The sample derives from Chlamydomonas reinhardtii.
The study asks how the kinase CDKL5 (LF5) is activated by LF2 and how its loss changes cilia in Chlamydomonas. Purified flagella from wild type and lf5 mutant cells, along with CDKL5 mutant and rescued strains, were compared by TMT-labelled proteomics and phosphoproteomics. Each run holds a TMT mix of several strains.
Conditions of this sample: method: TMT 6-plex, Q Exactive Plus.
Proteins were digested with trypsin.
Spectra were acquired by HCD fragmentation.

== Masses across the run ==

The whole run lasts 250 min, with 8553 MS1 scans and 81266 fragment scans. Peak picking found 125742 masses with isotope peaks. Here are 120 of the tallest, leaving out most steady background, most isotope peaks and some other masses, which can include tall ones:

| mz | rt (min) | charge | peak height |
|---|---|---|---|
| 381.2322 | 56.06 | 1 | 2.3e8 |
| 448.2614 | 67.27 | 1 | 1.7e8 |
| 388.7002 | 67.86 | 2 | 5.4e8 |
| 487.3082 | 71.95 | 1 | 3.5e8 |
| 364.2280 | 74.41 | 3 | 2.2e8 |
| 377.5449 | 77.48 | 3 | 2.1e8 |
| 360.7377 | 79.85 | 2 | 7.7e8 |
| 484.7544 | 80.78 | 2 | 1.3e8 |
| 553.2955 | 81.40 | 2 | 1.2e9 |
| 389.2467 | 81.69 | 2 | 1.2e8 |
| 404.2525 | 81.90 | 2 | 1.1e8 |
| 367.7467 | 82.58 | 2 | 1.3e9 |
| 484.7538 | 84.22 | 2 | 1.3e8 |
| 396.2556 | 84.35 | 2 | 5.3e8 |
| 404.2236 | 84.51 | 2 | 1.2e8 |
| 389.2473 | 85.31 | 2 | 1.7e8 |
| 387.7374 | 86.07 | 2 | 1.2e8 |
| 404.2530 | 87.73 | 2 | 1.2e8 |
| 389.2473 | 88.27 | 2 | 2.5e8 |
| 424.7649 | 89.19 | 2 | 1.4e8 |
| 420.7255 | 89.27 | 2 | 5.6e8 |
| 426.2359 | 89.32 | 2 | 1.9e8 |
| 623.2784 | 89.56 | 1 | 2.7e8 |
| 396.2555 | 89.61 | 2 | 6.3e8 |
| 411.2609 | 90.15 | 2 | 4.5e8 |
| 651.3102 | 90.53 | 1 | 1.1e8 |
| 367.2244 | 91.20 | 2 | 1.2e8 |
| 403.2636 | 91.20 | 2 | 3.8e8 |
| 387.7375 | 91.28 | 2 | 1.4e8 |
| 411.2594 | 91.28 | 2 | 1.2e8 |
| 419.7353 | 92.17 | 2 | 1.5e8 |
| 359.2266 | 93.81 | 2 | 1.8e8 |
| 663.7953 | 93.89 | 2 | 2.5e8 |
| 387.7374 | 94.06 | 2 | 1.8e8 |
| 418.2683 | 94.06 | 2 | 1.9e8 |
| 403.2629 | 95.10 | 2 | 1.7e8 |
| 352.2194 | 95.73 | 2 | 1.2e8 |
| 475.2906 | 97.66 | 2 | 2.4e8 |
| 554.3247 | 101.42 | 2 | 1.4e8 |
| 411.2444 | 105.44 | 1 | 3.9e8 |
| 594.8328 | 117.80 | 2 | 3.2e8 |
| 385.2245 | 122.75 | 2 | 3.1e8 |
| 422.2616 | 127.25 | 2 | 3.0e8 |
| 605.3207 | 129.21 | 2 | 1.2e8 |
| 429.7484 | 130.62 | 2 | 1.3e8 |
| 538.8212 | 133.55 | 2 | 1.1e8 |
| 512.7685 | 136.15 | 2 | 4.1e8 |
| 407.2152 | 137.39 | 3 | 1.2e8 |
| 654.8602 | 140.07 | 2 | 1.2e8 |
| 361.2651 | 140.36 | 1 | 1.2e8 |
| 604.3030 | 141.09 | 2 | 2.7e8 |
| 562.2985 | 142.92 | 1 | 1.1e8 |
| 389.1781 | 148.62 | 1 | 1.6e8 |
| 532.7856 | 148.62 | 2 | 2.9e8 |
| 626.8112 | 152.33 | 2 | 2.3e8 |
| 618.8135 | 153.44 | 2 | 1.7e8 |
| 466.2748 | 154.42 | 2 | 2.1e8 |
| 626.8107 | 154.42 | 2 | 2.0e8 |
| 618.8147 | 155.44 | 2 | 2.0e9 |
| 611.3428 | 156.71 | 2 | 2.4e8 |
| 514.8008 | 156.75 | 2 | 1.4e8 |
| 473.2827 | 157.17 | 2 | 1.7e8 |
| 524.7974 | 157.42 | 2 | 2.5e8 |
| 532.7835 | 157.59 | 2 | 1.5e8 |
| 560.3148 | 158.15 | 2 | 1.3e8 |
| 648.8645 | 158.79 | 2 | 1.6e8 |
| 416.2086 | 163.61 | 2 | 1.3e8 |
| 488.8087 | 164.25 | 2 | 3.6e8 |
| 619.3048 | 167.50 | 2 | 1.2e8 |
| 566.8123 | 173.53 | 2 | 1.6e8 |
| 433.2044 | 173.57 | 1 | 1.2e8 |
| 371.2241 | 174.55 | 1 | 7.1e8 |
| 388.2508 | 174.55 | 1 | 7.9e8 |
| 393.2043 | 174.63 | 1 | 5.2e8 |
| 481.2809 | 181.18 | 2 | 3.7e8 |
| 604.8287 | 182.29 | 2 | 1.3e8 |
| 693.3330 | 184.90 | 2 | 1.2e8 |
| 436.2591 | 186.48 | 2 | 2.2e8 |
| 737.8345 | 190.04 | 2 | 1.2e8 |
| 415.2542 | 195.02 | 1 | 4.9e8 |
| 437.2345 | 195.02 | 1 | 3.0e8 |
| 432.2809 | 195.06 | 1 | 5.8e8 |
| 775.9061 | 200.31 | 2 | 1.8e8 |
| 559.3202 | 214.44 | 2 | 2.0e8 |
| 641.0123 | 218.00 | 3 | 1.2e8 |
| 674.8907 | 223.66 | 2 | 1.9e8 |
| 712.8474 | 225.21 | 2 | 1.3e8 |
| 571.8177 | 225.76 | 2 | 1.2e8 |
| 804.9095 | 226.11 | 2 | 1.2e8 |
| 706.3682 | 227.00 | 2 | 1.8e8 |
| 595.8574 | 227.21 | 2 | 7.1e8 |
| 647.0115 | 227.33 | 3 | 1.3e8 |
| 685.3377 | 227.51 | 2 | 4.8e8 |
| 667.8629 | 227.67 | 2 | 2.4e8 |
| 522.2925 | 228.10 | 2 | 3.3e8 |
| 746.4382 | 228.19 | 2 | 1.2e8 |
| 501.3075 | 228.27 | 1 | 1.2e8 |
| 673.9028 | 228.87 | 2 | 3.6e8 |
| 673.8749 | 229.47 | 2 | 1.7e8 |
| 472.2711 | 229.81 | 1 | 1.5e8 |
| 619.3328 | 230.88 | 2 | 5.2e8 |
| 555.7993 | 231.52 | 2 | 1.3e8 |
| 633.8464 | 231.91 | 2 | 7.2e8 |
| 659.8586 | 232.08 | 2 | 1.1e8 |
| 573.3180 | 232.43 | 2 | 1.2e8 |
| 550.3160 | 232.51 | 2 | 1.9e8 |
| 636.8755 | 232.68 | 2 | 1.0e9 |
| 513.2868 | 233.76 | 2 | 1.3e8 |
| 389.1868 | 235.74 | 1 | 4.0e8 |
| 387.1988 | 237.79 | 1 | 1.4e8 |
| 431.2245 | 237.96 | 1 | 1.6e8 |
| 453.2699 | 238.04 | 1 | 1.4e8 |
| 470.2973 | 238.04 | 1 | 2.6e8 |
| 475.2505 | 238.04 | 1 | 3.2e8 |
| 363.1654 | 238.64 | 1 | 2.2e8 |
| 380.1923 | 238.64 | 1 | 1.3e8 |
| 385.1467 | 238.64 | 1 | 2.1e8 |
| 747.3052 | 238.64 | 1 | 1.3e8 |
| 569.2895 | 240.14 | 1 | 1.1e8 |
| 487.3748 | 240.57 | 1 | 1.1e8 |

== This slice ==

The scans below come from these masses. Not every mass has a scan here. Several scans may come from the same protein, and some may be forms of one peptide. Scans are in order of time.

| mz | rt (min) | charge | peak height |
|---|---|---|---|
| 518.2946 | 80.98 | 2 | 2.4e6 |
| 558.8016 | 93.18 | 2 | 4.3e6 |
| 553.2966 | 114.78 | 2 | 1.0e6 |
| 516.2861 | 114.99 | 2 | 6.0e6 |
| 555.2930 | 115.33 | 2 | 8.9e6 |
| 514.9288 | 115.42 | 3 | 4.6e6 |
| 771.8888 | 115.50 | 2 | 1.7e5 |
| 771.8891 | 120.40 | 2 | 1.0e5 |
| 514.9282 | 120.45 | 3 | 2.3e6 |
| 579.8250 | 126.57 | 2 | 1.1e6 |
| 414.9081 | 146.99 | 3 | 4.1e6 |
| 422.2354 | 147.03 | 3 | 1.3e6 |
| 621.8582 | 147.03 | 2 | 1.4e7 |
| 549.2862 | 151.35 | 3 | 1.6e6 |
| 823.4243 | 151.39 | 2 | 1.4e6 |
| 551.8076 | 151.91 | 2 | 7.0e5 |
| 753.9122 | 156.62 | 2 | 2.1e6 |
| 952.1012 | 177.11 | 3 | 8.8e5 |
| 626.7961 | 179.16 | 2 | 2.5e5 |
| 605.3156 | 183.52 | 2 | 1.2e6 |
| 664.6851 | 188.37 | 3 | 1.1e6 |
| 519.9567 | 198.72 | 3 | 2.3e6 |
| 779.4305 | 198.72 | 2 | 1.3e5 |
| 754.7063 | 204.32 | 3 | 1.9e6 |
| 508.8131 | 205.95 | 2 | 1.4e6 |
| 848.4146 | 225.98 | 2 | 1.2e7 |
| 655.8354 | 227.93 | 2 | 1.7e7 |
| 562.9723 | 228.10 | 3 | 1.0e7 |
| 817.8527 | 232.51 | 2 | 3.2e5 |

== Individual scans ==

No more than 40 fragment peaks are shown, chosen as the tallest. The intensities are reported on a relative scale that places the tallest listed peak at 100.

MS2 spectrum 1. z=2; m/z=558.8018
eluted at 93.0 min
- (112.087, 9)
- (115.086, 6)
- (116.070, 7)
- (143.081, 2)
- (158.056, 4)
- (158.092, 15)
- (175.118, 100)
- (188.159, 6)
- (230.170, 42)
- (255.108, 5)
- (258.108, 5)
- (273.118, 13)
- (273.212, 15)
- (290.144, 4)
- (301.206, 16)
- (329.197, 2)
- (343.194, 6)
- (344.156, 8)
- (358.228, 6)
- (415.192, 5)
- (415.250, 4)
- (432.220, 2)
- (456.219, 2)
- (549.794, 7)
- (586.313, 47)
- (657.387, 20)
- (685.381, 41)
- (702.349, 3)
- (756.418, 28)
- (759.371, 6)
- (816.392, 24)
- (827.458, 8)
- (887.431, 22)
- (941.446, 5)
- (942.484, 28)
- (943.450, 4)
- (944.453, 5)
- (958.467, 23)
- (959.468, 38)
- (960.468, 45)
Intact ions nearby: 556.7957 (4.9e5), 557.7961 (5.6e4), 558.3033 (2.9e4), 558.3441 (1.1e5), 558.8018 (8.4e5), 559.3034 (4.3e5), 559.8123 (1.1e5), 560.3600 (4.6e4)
Fragment annotation: y1 = 175.118, y2 = 290.144, y4 = 432.220, y8 = 702.349, y9 = 759.371, y10 = 816.392, b1 = 301.206, b2 = 358.228, b3 = 415.250, b6 = 586.313, b7 = 685.381, b8 = 756.418, b9 = 827.458, b10 = 942.484, y1-NH3 = 158.092, y2-NH3 = 273.118, y3-NH3 = 344.156, y4-NH3 = 415.192, a1 = 273.212, a7 = 657.387, precursor-H2O²⁺ = 549.794, internal AA-CO = 115.086, internal AA = 143.081, internal AAD = 258.108, imm. R-NH3 = 112.087, whole tag = 230.170
Best match: (+229.16)-AGGGGGVAADR - 99%

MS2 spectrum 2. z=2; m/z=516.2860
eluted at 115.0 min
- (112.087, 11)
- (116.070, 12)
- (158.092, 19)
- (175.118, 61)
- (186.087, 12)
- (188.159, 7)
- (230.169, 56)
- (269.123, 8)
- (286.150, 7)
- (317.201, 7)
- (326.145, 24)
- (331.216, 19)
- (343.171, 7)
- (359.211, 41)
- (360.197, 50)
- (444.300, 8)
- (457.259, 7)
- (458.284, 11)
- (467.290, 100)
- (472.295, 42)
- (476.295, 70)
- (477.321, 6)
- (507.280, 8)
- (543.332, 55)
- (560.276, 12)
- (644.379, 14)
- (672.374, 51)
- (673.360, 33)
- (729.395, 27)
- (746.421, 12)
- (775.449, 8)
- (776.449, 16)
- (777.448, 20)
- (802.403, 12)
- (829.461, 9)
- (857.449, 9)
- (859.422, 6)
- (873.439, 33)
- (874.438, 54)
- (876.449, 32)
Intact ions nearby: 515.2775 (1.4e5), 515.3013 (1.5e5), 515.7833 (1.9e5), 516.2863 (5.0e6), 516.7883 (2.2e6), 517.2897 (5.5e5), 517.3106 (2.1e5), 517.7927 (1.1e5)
Fragment annotation: y1 = 175.118, y3 = 360.197, y5 = 560.276, y6 = 673.360, b1 = 359.211, b2 = 472.295, b3 = 543.332, b4 = 672.374, b5 = 729.395, b6 = 857.449, y1-NH3 = 158.092, y2-NH3 = 286.150, y3-NH3 = 343.171, a1 = 331.216, a2 = 444.300, a4 = 644.379, a6 = 829.461, precursor-H2O²⁺ = 507.280, internal GQ = 186.087, imm. R-NH3 = 112.087, whole tag = 230.169
Best match: (+229.16)-ELAEGQR - 99%

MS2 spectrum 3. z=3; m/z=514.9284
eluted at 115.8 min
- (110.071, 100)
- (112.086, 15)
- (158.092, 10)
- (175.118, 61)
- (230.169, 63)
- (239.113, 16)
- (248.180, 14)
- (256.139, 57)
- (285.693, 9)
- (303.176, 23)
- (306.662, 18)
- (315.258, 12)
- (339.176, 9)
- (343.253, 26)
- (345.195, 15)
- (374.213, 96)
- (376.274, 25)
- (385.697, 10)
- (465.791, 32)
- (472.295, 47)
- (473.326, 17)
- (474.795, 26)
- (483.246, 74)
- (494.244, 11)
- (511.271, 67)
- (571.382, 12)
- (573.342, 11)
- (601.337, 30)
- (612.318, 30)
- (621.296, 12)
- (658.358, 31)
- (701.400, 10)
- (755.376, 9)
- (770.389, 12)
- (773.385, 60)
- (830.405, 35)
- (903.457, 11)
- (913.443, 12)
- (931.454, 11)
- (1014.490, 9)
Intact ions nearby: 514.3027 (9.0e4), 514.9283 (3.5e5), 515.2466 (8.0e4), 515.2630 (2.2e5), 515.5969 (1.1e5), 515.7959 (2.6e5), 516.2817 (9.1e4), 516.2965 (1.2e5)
Fragment annotation: y1 = 175.118, y2 = 303.176, y3 = 374.213, y4 = 511.271, y4²⁺ = 256.139, y5 = 612.318, y5²⁺ = 306.662, y7 = 770.389, y7²⁺ = 385.697, b1 = 343.253, b2 = 472.295, b3 = 601.337, b4 = 658.358, b5 = 773.385, b6 = 830.405, b7 = 931.454, y1-NH3 = 158.092, y4-NH3 = 494.244, b5-H2O = 755.376, b7-H2O = 913.443, b8-H2O = 1014.490, a1 = 315.258, a3 = 573.342, a7 = 903.457, internal TH = 239.113, imm. H = 110.071, imm. R-NH3 = 112.086, whole tag = 230.169
Best match: (+229.16)-LEEGDGTTHAQR - 99%

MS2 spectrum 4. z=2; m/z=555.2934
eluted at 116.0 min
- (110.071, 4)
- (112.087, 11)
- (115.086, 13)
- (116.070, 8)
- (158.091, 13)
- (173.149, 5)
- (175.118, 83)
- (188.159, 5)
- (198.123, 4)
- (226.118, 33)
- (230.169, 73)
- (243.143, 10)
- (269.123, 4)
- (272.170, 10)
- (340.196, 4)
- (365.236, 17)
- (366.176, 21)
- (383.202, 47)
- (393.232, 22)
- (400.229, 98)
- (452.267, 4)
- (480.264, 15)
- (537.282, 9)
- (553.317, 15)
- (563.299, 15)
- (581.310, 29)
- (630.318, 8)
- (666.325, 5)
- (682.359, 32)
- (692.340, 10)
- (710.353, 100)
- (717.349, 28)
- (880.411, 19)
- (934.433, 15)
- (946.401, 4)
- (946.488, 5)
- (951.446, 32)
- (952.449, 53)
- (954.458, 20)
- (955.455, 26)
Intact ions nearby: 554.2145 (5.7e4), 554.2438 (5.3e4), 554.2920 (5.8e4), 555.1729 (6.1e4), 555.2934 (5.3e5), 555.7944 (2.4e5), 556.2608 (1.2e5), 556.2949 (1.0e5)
Fragment annotation: y1 = 175.118, y3 = 400.229, y5 = 630.318, y6 = 717.349, b1 = 393.232, b2 = 480.264, b3 = 581.310, b4 = 710.353, y1-NH3 = 158.091, y3-NH3 = 383.202, b3-H2O = 563.299, b4-H2O = 692.340, a1 = 365.236, a2 = 452.267, a3 = 553.317, a4 = 682.359, internal PQ-CO = 198.123, internal PQ = 226.118, imm. R-NH3 = 112.087, whole tag = 230.169
Best match: (+229.16)-YSTEPQR - 99%

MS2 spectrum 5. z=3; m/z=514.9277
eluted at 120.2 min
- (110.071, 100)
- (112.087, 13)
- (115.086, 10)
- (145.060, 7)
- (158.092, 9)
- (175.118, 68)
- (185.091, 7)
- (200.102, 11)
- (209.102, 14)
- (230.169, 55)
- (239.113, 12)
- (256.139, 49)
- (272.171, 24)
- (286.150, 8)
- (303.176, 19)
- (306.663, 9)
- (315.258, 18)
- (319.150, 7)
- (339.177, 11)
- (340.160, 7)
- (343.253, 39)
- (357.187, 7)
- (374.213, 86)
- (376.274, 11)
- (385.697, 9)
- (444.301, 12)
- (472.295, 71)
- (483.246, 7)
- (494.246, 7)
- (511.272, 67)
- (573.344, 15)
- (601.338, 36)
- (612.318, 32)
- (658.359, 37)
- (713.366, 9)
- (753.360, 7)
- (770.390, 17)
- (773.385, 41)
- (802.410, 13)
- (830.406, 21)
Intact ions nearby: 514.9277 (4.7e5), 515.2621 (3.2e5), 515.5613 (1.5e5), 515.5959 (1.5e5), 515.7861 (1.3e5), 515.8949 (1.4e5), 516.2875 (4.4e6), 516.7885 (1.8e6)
The same precursor as scan 3, but 4 min later. The peaks in common include scan 3's y2, y3, y4, y4²⁺, y5, y5²⁺, y7 and y7²⁺.
Fragment annotation: y1 = 175.118, y2 = 303.176, y3 = 374.213, y4 = 511.272, y4²⁺ = 256.139, y5 = 612.318, y5²⁺ = 306.663, y6 = 713.366, y6²⁺ = 357.187, y7 = 770.390, y7²⁺ = 385.697, b1 = 343.253, b2 = 472.295, b3 = 601.338, b4 = 658.359, b5 = 773.385, b6 = 830.406, y1-NH3 = 158.092, y2-NH3 = 286.150, y4-NH3 = 494.246, y7-NH3 = 753.360, a1 = 315.258, a2 = 444.301, a3 = 573.344, a6 = 802.410, internal AQ = 200.102, internal HA = 209.102, internal TH = 239.113, internal TTH = 340.160, imm. H = 110.071, imm. R-NH3 = 112.087, whole tag = 230.169
Best match: (+229.16)-LEEGDGTTHAQR - 99%

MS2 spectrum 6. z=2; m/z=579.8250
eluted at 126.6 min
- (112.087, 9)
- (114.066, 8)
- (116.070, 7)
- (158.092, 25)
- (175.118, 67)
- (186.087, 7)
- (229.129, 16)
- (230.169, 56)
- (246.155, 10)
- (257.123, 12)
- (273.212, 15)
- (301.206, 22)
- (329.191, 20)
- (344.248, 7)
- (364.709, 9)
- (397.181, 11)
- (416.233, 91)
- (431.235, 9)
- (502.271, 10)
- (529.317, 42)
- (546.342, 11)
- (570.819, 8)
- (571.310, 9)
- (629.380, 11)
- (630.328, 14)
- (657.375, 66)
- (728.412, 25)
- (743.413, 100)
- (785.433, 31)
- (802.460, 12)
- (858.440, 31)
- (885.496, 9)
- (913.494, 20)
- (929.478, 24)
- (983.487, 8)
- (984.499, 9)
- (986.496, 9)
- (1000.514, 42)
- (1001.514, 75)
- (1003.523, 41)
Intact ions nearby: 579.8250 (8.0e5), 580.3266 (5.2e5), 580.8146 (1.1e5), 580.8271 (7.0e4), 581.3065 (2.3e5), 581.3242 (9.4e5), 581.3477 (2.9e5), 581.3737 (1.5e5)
Fragment annotation: y1 = 175.118, y2 = 246.155, y4 = 431.235, y5 = 502.271, y6 = 630.328, y7 = 743.413, y8 = 858.440, b1 = 301.206, b2 = 416.233, b3 = 529.317, b4 = 657.375, b5 = 728.412, b6 = 785.433, b7 = 913.494, y1-NH3 = 158.092, y2-NH3 = 229.129, a1 = 273.212, a4 = 629.380, a7 = 885.496, precursor-H2O²⁺ = 570.819, precursor-NH3²⁺ = 571.310, internal GQ = 186.087, internal QAG = 257.123, imm. R-NH3 = 112.087, whole tag = 230.169
Best match: (+229.16)-ADIQAGQAR - 99%

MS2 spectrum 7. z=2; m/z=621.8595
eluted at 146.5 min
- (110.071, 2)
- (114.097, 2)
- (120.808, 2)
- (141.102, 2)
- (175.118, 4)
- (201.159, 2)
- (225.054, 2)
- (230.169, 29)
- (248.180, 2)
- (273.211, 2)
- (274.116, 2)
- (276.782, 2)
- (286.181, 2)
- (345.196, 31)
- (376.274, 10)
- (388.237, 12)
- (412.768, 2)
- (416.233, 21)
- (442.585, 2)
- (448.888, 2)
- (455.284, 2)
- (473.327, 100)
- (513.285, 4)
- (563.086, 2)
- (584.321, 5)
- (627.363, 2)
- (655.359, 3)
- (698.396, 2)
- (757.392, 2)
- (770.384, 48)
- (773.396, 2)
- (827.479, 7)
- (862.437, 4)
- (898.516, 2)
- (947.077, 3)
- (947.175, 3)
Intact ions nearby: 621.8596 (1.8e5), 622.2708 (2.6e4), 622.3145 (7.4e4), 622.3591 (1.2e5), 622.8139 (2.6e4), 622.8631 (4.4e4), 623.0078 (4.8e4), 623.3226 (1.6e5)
Fragment annotation: y1 = 376.274, y2 = 473.327, y6 = 827.479, y7 = 898.516, b1 = 345.196, b2 = 416.233, b3 = 513.285, b4 = 584.321, b5 = 655.359, b6 = 770.384, a2 = 388.237, a5 = 627.363, whole tag = 230.169
Best match: (+229.16)-DAPAADPK(+229.16) - 99%

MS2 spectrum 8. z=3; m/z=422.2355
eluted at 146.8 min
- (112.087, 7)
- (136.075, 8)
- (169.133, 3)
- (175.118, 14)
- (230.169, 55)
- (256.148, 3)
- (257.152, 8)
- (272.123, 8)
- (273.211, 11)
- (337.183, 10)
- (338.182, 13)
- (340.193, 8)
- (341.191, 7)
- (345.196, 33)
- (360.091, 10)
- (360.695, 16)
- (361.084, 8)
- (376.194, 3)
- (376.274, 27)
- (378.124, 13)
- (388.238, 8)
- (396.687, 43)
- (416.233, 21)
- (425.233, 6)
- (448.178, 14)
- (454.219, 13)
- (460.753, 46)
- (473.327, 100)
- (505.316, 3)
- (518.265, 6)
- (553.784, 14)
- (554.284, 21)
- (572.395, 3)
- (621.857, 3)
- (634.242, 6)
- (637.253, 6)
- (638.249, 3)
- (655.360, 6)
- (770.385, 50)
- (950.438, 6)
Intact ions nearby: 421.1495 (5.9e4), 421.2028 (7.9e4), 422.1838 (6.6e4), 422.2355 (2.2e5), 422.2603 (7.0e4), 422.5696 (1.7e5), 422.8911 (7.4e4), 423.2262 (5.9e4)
Against scan 7, the neutral mass is about 21.98 Da heavier. The peaks in common include that scan's b1, b2, b5, y1 and y2.
Fragment annotation: y1 = 376.274, y2 = 473.327, y4²⁺ = 341.191, y6²⁺ = 425.233, y7²⁺ = 460.753, b1 = 345.196, b2 = 416.233, b5 = 655.360, a2 = 388.238, whole tag = 230.169
Best match: (+229.16)-DAPAADPK(+229.16) with a sodium ion in place of a proton (+21.982 Da); the site is not settled - 90%

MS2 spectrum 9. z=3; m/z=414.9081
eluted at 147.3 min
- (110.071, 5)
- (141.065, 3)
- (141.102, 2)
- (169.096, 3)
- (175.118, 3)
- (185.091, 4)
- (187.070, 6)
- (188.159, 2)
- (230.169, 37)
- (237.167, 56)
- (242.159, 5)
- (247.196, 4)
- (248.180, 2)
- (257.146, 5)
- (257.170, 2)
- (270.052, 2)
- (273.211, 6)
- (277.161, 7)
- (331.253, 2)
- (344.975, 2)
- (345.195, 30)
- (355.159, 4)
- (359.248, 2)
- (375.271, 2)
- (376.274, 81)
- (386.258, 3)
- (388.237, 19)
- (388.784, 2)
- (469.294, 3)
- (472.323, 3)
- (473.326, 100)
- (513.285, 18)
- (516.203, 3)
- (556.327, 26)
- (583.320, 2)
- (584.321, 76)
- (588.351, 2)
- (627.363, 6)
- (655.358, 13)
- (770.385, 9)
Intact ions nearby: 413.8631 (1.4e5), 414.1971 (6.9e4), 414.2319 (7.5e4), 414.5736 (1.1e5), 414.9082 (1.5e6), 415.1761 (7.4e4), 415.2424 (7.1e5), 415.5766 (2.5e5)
The same neutral mass as scan 7, at another charge. The peaks in common include that scan's b1, b3, b4, b5, b6, y1 and y2.
Fragment annotation: y1 = 376.274, y2 = 473.326, y2²⁺ = 237.167, y3 = 588.351, b1 = 345.195, b3 = 513.285, b4 = 584.321, b5 = 655.358, b6 = 770.385, y1-NH3 = 359.248, a2 = 388.237, a4 = 556.327, a5 = 627.363, internal AP-CO = 141.102, internal AP = 169.096, internal AD = 187.070, internal PAAD = 355.159, whole tag = 230.169
Best match: (+229.16)-DAPAADPK(+229.16) - 99%

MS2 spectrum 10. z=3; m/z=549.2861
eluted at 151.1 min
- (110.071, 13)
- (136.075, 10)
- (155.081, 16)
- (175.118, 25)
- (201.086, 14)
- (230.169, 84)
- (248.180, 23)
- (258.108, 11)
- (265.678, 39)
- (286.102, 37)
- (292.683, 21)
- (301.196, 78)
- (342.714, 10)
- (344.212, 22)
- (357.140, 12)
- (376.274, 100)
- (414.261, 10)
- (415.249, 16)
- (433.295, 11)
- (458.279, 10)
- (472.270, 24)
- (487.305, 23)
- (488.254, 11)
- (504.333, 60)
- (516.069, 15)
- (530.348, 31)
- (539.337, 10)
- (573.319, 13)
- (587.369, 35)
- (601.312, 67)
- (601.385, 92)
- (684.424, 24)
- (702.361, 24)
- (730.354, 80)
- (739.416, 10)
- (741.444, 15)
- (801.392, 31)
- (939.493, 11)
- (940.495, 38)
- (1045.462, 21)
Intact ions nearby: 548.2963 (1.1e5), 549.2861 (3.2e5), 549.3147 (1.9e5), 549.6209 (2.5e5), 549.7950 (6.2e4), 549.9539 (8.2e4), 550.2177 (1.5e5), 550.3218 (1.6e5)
Fragment annotation: y1 = 376.274, y2 = 504.333, y3 = 601.385, y3²⁺ = 301.196, b1 = 344.212, b2 = 415.249, b3 = 472.270, b4 = 601.312, b5 = 730.354, b6 = 801.392, b8 = 1045.462, y2-NH3 = 487.305, y3-NH3²⁺ = 292.683, a4 = 573.319, a5 = 702.361, internal EA = 201.086, internal AGE = 258.108, whole tag = 230.169
Best match: (+229.16)-NAGEEAEDPQK(+229.16) - 99%

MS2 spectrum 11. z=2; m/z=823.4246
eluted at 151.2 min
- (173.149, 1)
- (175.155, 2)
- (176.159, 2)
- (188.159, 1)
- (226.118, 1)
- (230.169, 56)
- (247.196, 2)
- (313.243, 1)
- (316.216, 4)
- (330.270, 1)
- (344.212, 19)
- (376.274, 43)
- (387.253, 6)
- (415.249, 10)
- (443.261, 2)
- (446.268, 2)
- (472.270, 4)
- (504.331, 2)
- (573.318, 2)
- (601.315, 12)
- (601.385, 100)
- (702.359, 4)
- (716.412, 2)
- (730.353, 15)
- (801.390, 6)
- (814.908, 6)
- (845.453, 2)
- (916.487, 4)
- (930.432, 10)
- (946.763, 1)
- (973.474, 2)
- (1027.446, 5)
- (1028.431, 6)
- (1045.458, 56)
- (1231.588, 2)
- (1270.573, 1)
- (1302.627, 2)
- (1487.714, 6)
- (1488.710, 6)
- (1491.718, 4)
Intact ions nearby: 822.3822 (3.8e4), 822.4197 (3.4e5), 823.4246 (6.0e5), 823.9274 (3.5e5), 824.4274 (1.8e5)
The same neutral mass as scan 10, at another charge and at about the same time. The peaks in common include that scan's b3, b4, b5, b6, b8, y1, y2 and y3.
Fragment annotation: y1 = 376.274, y2 = 504.331, y3 = 601.385, y4 = 716.412, y5 = 845.453, y6 = 916.487, y9 = 1231.588, y10 = 1302.627, b1 = 344.212, b2 = 415.249, b3 = 472.270, b4 = 601.315, b5 = 730.353, b6 = 801.390, b7 = 930.432, b8 = 1045.458, b10 = 1270.573, b8-H2O = 1027.446, b8-NH3 = 1028.431, a1 = 316.216, a2 = 387.253, a4 = 573.318, a5 = 702.359, precursor-NH3²⁺ = 814.908, internal PQ = 226.118, whole tag = 230.169
Best match: (+229.16)-NAGEEAEDPQK(+229.16) - 99%

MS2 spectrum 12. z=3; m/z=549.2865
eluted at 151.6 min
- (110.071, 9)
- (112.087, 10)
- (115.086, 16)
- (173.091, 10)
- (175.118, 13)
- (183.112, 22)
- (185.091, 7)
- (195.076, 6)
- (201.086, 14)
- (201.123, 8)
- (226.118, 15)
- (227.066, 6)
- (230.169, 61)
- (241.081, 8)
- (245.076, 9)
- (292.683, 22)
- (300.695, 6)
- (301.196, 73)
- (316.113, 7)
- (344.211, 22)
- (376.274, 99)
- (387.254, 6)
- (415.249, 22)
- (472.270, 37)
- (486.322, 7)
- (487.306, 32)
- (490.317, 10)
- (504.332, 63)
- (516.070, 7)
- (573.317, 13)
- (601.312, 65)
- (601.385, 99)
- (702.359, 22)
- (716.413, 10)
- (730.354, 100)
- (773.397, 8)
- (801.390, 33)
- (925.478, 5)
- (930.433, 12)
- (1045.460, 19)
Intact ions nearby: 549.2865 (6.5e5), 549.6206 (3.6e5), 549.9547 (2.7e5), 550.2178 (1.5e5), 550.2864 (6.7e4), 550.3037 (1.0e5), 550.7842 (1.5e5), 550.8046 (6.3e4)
Same precursor as scan 10. Recurring here: that scan's b4, b5, b6, b8, y1, y2, y3 and y3²⁺.
Fragment annotation: y1 = 376.274, y2 = 504.332, y3 = 601.385, y3²⁺ = 301.196, y4 = 716.413, b1 = 344.211, b2 = 415.249, b3 = 472.270, b4 = 601.312, b5 = 730.354, b6 = 801.390, b7 = 930.433, b8 = 1045.460, y2-H2O = 486.322, y2-NH3 = 487.306, y3-NH3²⁺ = 292.683, a2 = 387.254, a4 = 573.317, a5 = 702.359, a6 = 773.397, internal EA-CO = 173.091, internal EA = 201.086, internal PQ = 226.118, internal ED-H2O = 227.066, internal ED = 245.076, internal GEE = 316.113, whole tag = 230.169
Best match: (+229.16)-NAGEEAEDPQK(+229.16) - 99%

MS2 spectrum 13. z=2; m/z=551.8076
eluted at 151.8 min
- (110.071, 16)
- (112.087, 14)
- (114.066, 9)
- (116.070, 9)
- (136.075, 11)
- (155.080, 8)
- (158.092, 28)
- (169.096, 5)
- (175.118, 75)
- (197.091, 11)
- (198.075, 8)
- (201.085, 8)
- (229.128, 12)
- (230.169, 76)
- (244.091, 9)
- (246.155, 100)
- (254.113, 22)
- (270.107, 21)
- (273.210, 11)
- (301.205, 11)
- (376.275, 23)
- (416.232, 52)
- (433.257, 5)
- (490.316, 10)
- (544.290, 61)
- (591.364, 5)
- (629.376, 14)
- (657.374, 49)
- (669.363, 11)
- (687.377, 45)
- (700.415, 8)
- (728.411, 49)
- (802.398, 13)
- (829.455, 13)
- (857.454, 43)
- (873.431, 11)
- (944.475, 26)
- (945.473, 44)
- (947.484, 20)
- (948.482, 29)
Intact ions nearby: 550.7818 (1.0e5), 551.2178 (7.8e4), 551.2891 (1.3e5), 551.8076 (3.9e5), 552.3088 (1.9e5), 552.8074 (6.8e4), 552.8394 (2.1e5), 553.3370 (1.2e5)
Fragment annotation: y1 = 175.118, y2 = 246.155, y6 = 687.377, y7 = 802.398, b1 = 301.205, b2 = 416.232, b3 = 544.290, b4 = 657.374, b5 = 728.411, b6 = 857.454, y1-NH3 = 158.092, y2-NH3 = 229.128, y6-H2O = 669.363, a1 = 273.210, a4 = 629.376, a5 = 700.415, a6 = 829.455, internal AE = 201.085, internal N(+0.98)Q = 244.091, imm. R-NH3 = 112.087, whole tag = 230.169
Best match: (+229.16)-AN(+0.98)QLAEAR - 99%

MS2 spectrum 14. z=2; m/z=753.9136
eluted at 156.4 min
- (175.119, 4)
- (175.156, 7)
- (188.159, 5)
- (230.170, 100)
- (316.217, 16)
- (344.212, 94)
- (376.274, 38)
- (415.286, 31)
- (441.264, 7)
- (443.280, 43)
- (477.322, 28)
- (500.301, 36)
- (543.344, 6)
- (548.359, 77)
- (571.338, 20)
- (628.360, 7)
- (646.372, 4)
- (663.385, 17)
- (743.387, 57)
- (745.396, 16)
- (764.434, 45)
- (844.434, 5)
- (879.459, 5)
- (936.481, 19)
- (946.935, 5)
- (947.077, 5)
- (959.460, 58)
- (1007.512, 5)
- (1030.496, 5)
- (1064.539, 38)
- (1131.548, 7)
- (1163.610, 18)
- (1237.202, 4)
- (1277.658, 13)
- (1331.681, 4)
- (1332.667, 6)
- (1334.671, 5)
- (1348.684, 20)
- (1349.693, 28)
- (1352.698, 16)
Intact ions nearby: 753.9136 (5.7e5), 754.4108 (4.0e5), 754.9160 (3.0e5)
Fragment annotation: y1 = 376.274, y2 = 477.322, y3 = 548.359, y4 = 663.385, y5 = 764.434, y6 = 879.459, y7 = 936.481, y8 = 1007.512, y9 = 1064.539, y10 = 1163.610, b1 = 344.212, b2 = 443.280, b3 = 500.301, b4 = 571.338, b5 = 628.360, b6 = 743.387, b7 = 844.434, b8 = 959.460, b9 = 1030.496, b10 = 1131.548, a1 = 316.217, a2 = 415.286, a4 = 543.344, precursor-NH3²⁺ = 745.396, whole tag = 230.170
Best match: (+229.16)-NVGAGDTDATK(+229.16) - 99%

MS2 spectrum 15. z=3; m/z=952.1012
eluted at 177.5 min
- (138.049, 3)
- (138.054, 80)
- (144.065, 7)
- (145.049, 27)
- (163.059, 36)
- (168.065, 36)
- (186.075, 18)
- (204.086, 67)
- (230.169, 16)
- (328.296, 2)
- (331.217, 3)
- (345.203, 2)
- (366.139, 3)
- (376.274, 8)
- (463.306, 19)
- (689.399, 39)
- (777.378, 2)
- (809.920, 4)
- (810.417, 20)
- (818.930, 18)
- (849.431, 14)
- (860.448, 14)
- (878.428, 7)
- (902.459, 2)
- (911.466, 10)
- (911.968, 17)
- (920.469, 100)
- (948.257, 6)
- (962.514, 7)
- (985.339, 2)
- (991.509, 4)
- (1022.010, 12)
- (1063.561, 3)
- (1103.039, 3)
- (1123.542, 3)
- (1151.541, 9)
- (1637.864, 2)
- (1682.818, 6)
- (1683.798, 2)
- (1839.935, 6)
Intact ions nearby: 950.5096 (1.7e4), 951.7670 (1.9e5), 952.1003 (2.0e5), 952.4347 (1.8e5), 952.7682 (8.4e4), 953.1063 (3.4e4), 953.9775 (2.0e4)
Fragment annotation: y1 = 376.274, y2 = 463.306, y4 = 689.399, y4²⁺ = 345.203, y5 = 849.431, y6 = 962.514, y7 = 1063.561, b1 = 331.217, oxonium HexNAc fragment = 138.054, oxonium HexNAc fragment = 144.065, oxonium HexNAc-2H2O = 168.065, oxonium HexNAc-H2O = 186.075, oxonium HexNAc = 204.086, oxonium HexHexNAc = 366.139, Y0²⁺ = 818.930, Y1²⁺ = 920.469, Y2²⁺ = 1022.010, Y3²⁺ = 1103.039, Y1 = 1839.935, whole tag = 230.169
Best match: (+229.16)-TN(+1216.42)ETLC(+57.02)PESK(+229.16) selected as M+1 - 90%

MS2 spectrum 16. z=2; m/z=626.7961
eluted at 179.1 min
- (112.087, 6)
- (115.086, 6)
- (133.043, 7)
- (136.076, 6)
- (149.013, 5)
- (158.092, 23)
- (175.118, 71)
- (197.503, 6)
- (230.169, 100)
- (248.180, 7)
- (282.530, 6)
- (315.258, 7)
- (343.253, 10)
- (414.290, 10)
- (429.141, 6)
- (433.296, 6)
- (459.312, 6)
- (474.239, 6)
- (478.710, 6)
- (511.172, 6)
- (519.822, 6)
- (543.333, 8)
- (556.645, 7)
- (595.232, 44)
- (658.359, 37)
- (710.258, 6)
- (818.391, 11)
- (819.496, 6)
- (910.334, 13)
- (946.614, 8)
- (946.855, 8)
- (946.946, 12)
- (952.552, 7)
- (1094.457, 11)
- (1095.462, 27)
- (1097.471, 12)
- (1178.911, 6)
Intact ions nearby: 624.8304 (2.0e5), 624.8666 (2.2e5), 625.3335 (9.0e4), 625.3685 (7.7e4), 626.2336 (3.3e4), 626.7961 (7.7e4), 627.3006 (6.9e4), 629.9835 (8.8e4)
Fragment annotation: y1 = 175.118, y4 = 595.232, y5 = 710.258, y7 = 910.334, b1 = 343.253, b2 = 414.290, b3 = 543.333, b4 = 658.359, b5 = 818.391, y1-NH3 = 158.092, a1 = 315.258, imm. R-NH3 = 112.087, imm. C(cam) = 133.043, whole tag = 230.169
Best match: (+229.16)-LAEDC(+57.02)MER - 99%

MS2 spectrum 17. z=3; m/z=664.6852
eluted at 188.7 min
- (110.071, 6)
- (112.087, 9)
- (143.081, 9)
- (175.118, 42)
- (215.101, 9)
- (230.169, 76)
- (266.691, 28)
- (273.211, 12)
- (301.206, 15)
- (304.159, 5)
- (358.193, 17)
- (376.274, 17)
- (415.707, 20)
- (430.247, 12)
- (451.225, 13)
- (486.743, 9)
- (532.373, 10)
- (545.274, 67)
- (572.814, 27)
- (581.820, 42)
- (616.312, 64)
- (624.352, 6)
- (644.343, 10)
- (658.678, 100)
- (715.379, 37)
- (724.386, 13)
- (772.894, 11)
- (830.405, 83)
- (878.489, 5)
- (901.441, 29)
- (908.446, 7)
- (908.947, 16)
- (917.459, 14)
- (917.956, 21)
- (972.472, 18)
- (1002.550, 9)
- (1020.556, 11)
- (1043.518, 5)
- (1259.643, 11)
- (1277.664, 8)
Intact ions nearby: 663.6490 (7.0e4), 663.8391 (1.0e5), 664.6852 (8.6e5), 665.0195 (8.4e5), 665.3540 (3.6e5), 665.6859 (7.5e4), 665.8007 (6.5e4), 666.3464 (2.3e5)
Fragment annotation: y1 = 175.118, b1 = 301.206, a1 = 273.211, precursor-H2O³⁺ = 658.678, imm. H = 110.071, imm. R-NH3 = 112.087, whole tag = 230.169
Best match: (+229.16)-AGMAGSPAGHGAEARPVAR - 25%

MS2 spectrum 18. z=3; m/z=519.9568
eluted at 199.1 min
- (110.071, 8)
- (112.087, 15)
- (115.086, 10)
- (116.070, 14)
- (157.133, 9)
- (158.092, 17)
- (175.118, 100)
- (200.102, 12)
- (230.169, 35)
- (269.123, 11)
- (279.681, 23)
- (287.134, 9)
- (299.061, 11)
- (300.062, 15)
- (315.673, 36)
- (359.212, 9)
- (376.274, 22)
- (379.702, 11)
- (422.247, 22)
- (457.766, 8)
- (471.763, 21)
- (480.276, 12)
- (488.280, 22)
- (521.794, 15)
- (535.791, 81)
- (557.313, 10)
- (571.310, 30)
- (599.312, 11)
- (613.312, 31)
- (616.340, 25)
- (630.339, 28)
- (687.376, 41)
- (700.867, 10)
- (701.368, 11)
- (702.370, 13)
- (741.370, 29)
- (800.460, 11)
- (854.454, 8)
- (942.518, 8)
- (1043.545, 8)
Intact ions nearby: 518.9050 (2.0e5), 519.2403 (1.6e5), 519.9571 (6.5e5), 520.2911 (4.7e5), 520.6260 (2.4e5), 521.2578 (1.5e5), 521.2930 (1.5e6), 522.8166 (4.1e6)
Fragment annotation: y1 = 175.118, y4 = 488.280, y5 = 616.340, y6 = 687.376, y7 = 800.460, y9 = 1043.545, b1 = 359.212, b3 = 630.339, b3²⁺ = 315.673, b4²⁺ = 379.702, b6 = 942.518, b6²⁺ = 471.763, b7²⁺ = 535.791, b8²⁺ = 571.310, y1-NH3 = 158.092, y2-NH3 = 287.134, y5-NH3 = 599.312, b3-NH3 = 613.312, b4-NH3 = 741.370, b5-NH3 = 854.454, internal AQ = 200.102, imm. R-NH3 = 112.087, whole tag = 230.169
Best match: (+229.16)-ERDQLAQALER - 99%

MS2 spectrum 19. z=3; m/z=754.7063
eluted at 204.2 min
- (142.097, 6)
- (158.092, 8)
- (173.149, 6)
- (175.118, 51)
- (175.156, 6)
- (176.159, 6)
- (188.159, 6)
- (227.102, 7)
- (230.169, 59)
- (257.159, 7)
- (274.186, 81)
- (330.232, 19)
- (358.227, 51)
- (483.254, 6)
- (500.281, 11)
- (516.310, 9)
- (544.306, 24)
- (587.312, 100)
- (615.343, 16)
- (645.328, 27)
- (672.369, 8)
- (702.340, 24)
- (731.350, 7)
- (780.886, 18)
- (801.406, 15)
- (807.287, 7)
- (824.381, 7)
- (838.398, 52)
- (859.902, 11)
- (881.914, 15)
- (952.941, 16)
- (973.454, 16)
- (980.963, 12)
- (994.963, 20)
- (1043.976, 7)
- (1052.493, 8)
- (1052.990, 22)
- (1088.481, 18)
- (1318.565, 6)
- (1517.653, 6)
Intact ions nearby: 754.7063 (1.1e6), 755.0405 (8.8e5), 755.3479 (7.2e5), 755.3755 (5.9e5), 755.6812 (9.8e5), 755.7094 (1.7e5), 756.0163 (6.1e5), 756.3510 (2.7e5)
Fragment annotation: y1 = 175.118, y2 = 274.186, y4 = 500.281, y5 = 587.312, y6 = 702.340, y9²⁺ = 645.328, y11²⁺ = 731.350, y13²⁺ = 824.381, y14²⁺ = 859.902, y15²⁺ = 952.941, b1 = 358.227, b2 = 544.306, b3 = 615.343, b4 = 672.369, b5 = 801.406, b7 = 973.454, b8 = 1088.481, b10²⁺ = 780.886, b11²⁺ = 838.398, b12²⁺ = 881.914, b14²⁺ = 994.963, y1-NH3 = 158.092, y2-NH3 = 257.159, y4-NH3 = 483.254, a1 = 330.232, a2 = 516.310, internal PE = 227.102, whole tag = 230.169
Best match: (+229.16)-QWAGEGDDK(+229.16)DDSPEVR - 99%

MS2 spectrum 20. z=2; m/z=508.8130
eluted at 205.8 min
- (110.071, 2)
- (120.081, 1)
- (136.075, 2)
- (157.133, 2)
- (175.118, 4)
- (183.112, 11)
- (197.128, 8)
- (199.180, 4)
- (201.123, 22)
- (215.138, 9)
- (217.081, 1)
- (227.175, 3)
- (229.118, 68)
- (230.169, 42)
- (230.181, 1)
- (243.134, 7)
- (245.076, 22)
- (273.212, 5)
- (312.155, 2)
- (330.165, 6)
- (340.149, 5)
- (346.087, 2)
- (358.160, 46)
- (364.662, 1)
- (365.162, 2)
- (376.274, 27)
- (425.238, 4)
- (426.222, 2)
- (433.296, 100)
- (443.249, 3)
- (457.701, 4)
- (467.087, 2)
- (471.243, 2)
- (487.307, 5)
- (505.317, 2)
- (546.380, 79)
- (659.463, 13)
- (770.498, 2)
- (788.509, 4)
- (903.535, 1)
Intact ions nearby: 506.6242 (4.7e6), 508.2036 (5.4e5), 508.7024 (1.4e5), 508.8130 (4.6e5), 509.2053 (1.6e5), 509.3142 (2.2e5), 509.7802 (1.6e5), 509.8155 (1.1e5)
Fragment annotation: y1 = 376.274, y2 = 433.296, y3 = 546.380, y4 = 659.463, y5 = 788.509, y6 = 903.535, b2 = 229.118, b3 = 358.160, b4 = 471.243, y5-H2O = 770.498, b3-H2O = 340.149, a2 = 201.123, a3 = 330.165, a4 = 443.249, internal II-CO = 199.180, internal EI-CO = 215.138, internal DE-CO = 217.081, internal II = 227.175, internal EI = 243.134, internal DE = 245.076, whole tag = 230.169
Best match: LDEIIGK(+229.16) - 99%

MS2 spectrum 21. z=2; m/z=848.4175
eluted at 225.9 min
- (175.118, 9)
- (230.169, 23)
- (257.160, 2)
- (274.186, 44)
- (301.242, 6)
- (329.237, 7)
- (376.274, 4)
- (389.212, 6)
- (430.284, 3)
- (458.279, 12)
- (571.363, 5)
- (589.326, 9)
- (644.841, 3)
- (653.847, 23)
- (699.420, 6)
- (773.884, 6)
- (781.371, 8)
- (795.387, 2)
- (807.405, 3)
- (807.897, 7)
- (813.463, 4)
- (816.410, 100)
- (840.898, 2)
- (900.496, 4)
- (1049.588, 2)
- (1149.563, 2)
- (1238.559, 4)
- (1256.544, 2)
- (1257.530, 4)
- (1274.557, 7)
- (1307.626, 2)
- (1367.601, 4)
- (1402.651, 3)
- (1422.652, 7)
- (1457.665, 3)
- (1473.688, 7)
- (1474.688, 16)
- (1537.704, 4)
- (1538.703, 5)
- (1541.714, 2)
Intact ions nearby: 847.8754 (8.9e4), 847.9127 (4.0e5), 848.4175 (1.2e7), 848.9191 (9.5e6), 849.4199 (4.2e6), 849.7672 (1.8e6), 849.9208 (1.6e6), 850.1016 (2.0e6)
Fragment annotation: y1 = 175.118, y2 = 274.186, y3 = 389.212, y10 = 1238.559, y11 = 1367.601, b1 = 329.237, b2 = 458.279, b3 = 571.363, b4 = 699.420, b5 = 813.463, b6 = 900.496, b9 = 1307.626, b10 = 1422.652, y2-NH3 = 257.160, a1 = 301.242, a2 = 430.284, whole tag = 230.169
Best match: (+229.16)-VELQNSYEDDVR - 90%

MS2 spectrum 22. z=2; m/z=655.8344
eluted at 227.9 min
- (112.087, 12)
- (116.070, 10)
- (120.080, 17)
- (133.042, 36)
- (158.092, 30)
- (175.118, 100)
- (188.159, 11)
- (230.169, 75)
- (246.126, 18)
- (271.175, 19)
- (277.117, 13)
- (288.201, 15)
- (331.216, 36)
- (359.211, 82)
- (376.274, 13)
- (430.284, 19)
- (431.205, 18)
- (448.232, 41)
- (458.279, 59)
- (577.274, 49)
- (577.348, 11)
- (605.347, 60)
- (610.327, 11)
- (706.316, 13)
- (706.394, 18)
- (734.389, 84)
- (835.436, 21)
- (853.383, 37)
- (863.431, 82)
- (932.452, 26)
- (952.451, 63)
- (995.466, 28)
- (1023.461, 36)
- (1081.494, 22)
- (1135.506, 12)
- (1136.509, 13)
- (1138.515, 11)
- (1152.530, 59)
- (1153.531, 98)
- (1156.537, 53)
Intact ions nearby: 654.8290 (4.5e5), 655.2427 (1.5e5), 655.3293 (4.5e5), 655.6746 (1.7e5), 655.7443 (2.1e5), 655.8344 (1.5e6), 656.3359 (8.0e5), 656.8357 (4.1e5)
Fragment annotation: y1 = 175.118, y2 = 288.201, y3 = 448.232, y4 = 577.274, y5 = 706.316, y6 = 853.383, y7 = 952.451, b1 = 359.211, b2 = 458.279, b3 = 605.347, b4 = 734.389, b5 = 863.431, b6 = 1023.461, y1-NH3 = 158.092, y2-NH3 = 271.175, y3-NH3 = 431.205, a1 = 331.216, a2 = 430.284, a3 = 577.348, a4 = 706.394, a5 = 835.436, a6 = 995.466, internal FE = 277.117, imm. R-NH3 = 112.087, imm. F = 120.080, imm. C(cam) = 133.042, whole tag = 230.169
Best match: (+229.16)-EVFEEC(+57.02)LR - 99%

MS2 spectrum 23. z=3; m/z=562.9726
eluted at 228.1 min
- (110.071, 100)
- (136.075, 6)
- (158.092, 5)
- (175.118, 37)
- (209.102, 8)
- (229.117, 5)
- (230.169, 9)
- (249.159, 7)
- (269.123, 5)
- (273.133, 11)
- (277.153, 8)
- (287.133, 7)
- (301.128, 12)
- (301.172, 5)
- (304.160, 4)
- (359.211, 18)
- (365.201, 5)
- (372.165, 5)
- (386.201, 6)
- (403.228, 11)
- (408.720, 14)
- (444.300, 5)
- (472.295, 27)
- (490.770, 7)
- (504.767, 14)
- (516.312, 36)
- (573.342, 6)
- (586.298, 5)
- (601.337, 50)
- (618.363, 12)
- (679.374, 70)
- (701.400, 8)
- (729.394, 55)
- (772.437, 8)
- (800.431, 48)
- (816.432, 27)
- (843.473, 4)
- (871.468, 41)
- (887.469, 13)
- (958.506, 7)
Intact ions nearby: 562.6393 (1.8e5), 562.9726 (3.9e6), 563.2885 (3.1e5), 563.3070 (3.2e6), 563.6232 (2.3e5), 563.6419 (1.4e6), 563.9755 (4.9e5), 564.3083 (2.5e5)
Fragment annotation: y1 = 175.118, y2 = 304.160, y3 = 403.228, y4 = 516.312, y5 = 679.374, y6 = 816.432, y6²⁺ = 408.720, y7 = 887.469, y8 = 958.506, b1 = 359.211, b2 = 472.295, b3 = 601.337, b4 = 729.394, b5 = 800.431, b6 = 871.468, b7²⁺ = 504.767, b8²⁺ = 586.298, y1-NH3 = 158.092, y2-NH3 = 287.133, y3-NH3 = 386.201, a2 = 444.300, a3 = 573.342, a4 = 701.400, a5 = 772.437, a6 = 843.473, internal AH = 209.102, internal VE = 229.117, internal YI-CO = 249.159, internal HY-CO = 273.133, internal YI = 277.153, internal HY = 301.128, internal AHY = 372.165, imm. H = 110.071, imm. Y = 136.075, whole tag = 230.169
Best match: (+229.16)-EIEQAAHYIVER - 99%

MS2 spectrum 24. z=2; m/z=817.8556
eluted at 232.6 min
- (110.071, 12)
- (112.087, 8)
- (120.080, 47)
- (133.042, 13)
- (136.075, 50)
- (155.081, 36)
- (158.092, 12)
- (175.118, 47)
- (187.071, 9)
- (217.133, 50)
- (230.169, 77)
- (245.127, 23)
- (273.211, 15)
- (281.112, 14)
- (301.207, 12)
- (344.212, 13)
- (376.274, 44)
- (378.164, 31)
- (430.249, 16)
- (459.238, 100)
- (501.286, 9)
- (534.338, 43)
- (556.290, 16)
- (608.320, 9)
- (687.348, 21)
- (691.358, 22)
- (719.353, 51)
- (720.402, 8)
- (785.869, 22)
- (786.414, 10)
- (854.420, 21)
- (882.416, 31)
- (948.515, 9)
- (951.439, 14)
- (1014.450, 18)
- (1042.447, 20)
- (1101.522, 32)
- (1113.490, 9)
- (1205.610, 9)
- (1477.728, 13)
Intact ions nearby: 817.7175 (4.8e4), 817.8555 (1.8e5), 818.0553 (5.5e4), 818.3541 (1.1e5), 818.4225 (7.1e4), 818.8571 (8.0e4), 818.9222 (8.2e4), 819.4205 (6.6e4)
Fragment annotation: y2 = 281.112, y3 = 378.164, b1 = 344.212, b2 = 459.238, b3 = 556.290, b4 = 719.353, b5 = 882.416, b6 = 1042.447, b7 = 1113.490, a4 = 691.358, a5 = 854.420, a6 = 1014.450, imm. F = 120.080, imm. C(cam) = 133.042, imm. Y = 136.075, whole tag = 230.169
Best match: (+229.16)-NDPYYC(+57.02)ASGPFD - 99%

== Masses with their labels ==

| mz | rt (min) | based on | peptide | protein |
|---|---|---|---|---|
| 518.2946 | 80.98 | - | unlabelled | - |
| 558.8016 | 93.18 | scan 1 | (+229.16)-AGGGGGVAADR | Tyrosine specific protein phosphatases domain-containing protein (A0A2K3DIS4) |
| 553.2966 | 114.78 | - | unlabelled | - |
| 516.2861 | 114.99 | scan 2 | (+229.16)-ELAEGQR | Polycystin cation channel PKD1/PKD2 domain-containing protein (A0A2K3CPX6) |
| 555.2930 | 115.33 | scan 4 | (+229.16)-YSTEPQR | Polycystin cation channel PKD1/PKD2 domain-containing protein (A0A2K3CPX6) |
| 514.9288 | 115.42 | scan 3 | (+229.16)-LEEGDGTTHAQR | Polycystin cation channel PKD1/PKD2 domain-containing protein (A0A2K3CPX6) |
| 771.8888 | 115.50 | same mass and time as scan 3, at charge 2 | (+229.16)-LEEGDGTTHAQR | Polycystin cation channel PKD1/PKD2 domain-containing protein (A0A2K3CPX6) |
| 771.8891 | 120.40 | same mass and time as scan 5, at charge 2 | (+229.16)-LEEGDGTTHAQR | Polycystin cation channel PKD1/PKD2 domain-containing protein (A0A2K3CPX6) |
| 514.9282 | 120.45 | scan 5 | (+229.16)-LEEGDGTTHAQR | Polycystin cation channel PKD1/PKD2 domain-containing protein (A0A2K3CPX6) |
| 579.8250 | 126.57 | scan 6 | (+229.16)-ADIQAGQAR | Polycystin cation channel PKD1/PKD2 domain-containing protein (A0A2K3CPX6) |
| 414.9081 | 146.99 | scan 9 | (+229.16)-DAPAADPK(+229.16) | Polycystin cation channel PKD1/PKD2 domain-containing protein (A0A2K3CPX6) |
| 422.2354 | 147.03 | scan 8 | (+229.16)-DAPAADPK(+229.16) with a sodium ion in place of a proton (+21.982 Da) (unlocalised) | Polycystin cation channel PKD1/PKD2 domain-containing protein (A0A2K3CPX6) |
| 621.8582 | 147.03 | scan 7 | (+229.16)-DAPAADPK(+229.16) | Polycystin cation channel PKD1/PKD2 domain-containing protein (A0A2K3CPX6) |
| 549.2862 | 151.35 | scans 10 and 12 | (+229.16)-NAGEEAEDPQK(+229.16) | Polycystin cation channel PKD1/PKD2 domain-containing protein (A0A2K3CPX6) |
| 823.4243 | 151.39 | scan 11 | (+229.16)-NAGEEAEDPQK(+229.16) | Polycystin cation channel PKD1/PKD2 domain-containing protein (A0A2K3CPX6) |
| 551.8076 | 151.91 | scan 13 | (+229.16)-AN(+0.98)QLAEAR | Polycystin cation channel PKD1/PKD2 domain-containing protein (A0A2K3CPX6) |
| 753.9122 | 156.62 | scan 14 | (+229.16)-NVGAGDTDATK(+229.16) | Polycystin cation channel PKD1/PKD2 domain-containing protein (A0A2K3CPX6) |
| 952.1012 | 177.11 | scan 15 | (+229.16)-TN(+1216.42)ETLC(+57.02)PESK(+229.16) selected as M+1 | Polycystin cation channel PKD1/PKD2 domain-containing protein (A0A2K3CPX6) |
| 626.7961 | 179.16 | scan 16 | (+229.16)-LAEDC(+57.02)MER | Tyrosine specific protein phosphatases domain-containing protein (A0A2K3DIS4) |
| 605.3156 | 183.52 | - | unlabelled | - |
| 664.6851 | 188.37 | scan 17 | (+229.16)-AGMAGSPAGHGAEARPVAR (only a guess) | - |
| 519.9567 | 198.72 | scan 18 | (+229.16)-ERDQLAQALER | Polycystin cation channel PKD1/PKD2 domain-containing protein (A0A2K3CPX6) |
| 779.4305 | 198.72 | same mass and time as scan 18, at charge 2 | (+229.16)-ERDQLAQALER | Polycystin cation channel PKD1/PKD2 domain-containing protein (A0A2K3CPX6) |
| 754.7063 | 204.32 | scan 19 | (+229.16)-QWAGEGDDK(+229.16)DDSPEVR | Polycystin cation channel PKD1/PKD2 domain-containing protein (A0A2K3CPX6) |
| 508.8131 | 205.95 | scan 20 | LDEIIGK(+229.16) | Polycystin cation channel PKD1/PKD2 domain-containing protein (A0A2K3CPX6) |
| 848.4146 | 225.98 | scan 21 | (+229.16)-VELQNSYEDDVR | Polycystin cation channel PKD1/PKD2 domain-containing protein (A0A2K3CPX6) |
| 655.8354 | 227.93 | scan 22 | (+229.16)-EVFEEC(+57.02)LR | Polycystin cation channel PKD1/PKD2 domain-containing protein (A0A2K3CPX6) |
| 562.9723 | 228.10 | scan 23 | (+229.16)-EIEQAAHYIVER | Polycystin cation channel PKD1/PKD2 domain-containing protein (A0A2K3CPX6) |
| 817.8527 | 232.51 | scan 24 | (+229.16)-NDPYYC(+57.02)ASGPFD | Polycystin cation channel PKD1/PKD2 domain-containing protein (A0A2K3CPX6) |

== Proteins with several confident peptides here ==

- Scans 1 and 16: 2 peptides of Tyrosine specific protein phosphatases domain-containing protein (CHLRE_07g317150v5, A0A2K3DIS4). These scans cover residues 115-122 and 324-334 of its 373 residues.
- Scans 2, 3, 4, 5, 6, 7, 8, 9, 10, 11, 12, 13, 14, 15, 18, 19, 20, 21, 22, 23 and 24: 16 peptides of Polycystin cation channel PKD1/PKD2 domain-containing protein (CHLRE_17g715300v5, A0A2K3CPX6). These scans cover residues 19-29, 32-43, 367-378, 520-526, 808-815, 830-838, 843-849, 976-985, 1154-1165, 1460-1475, 1496-1511, 1525-1535, 1537-1548, 1595-1605 and 1612-1618 of its 1644 residues.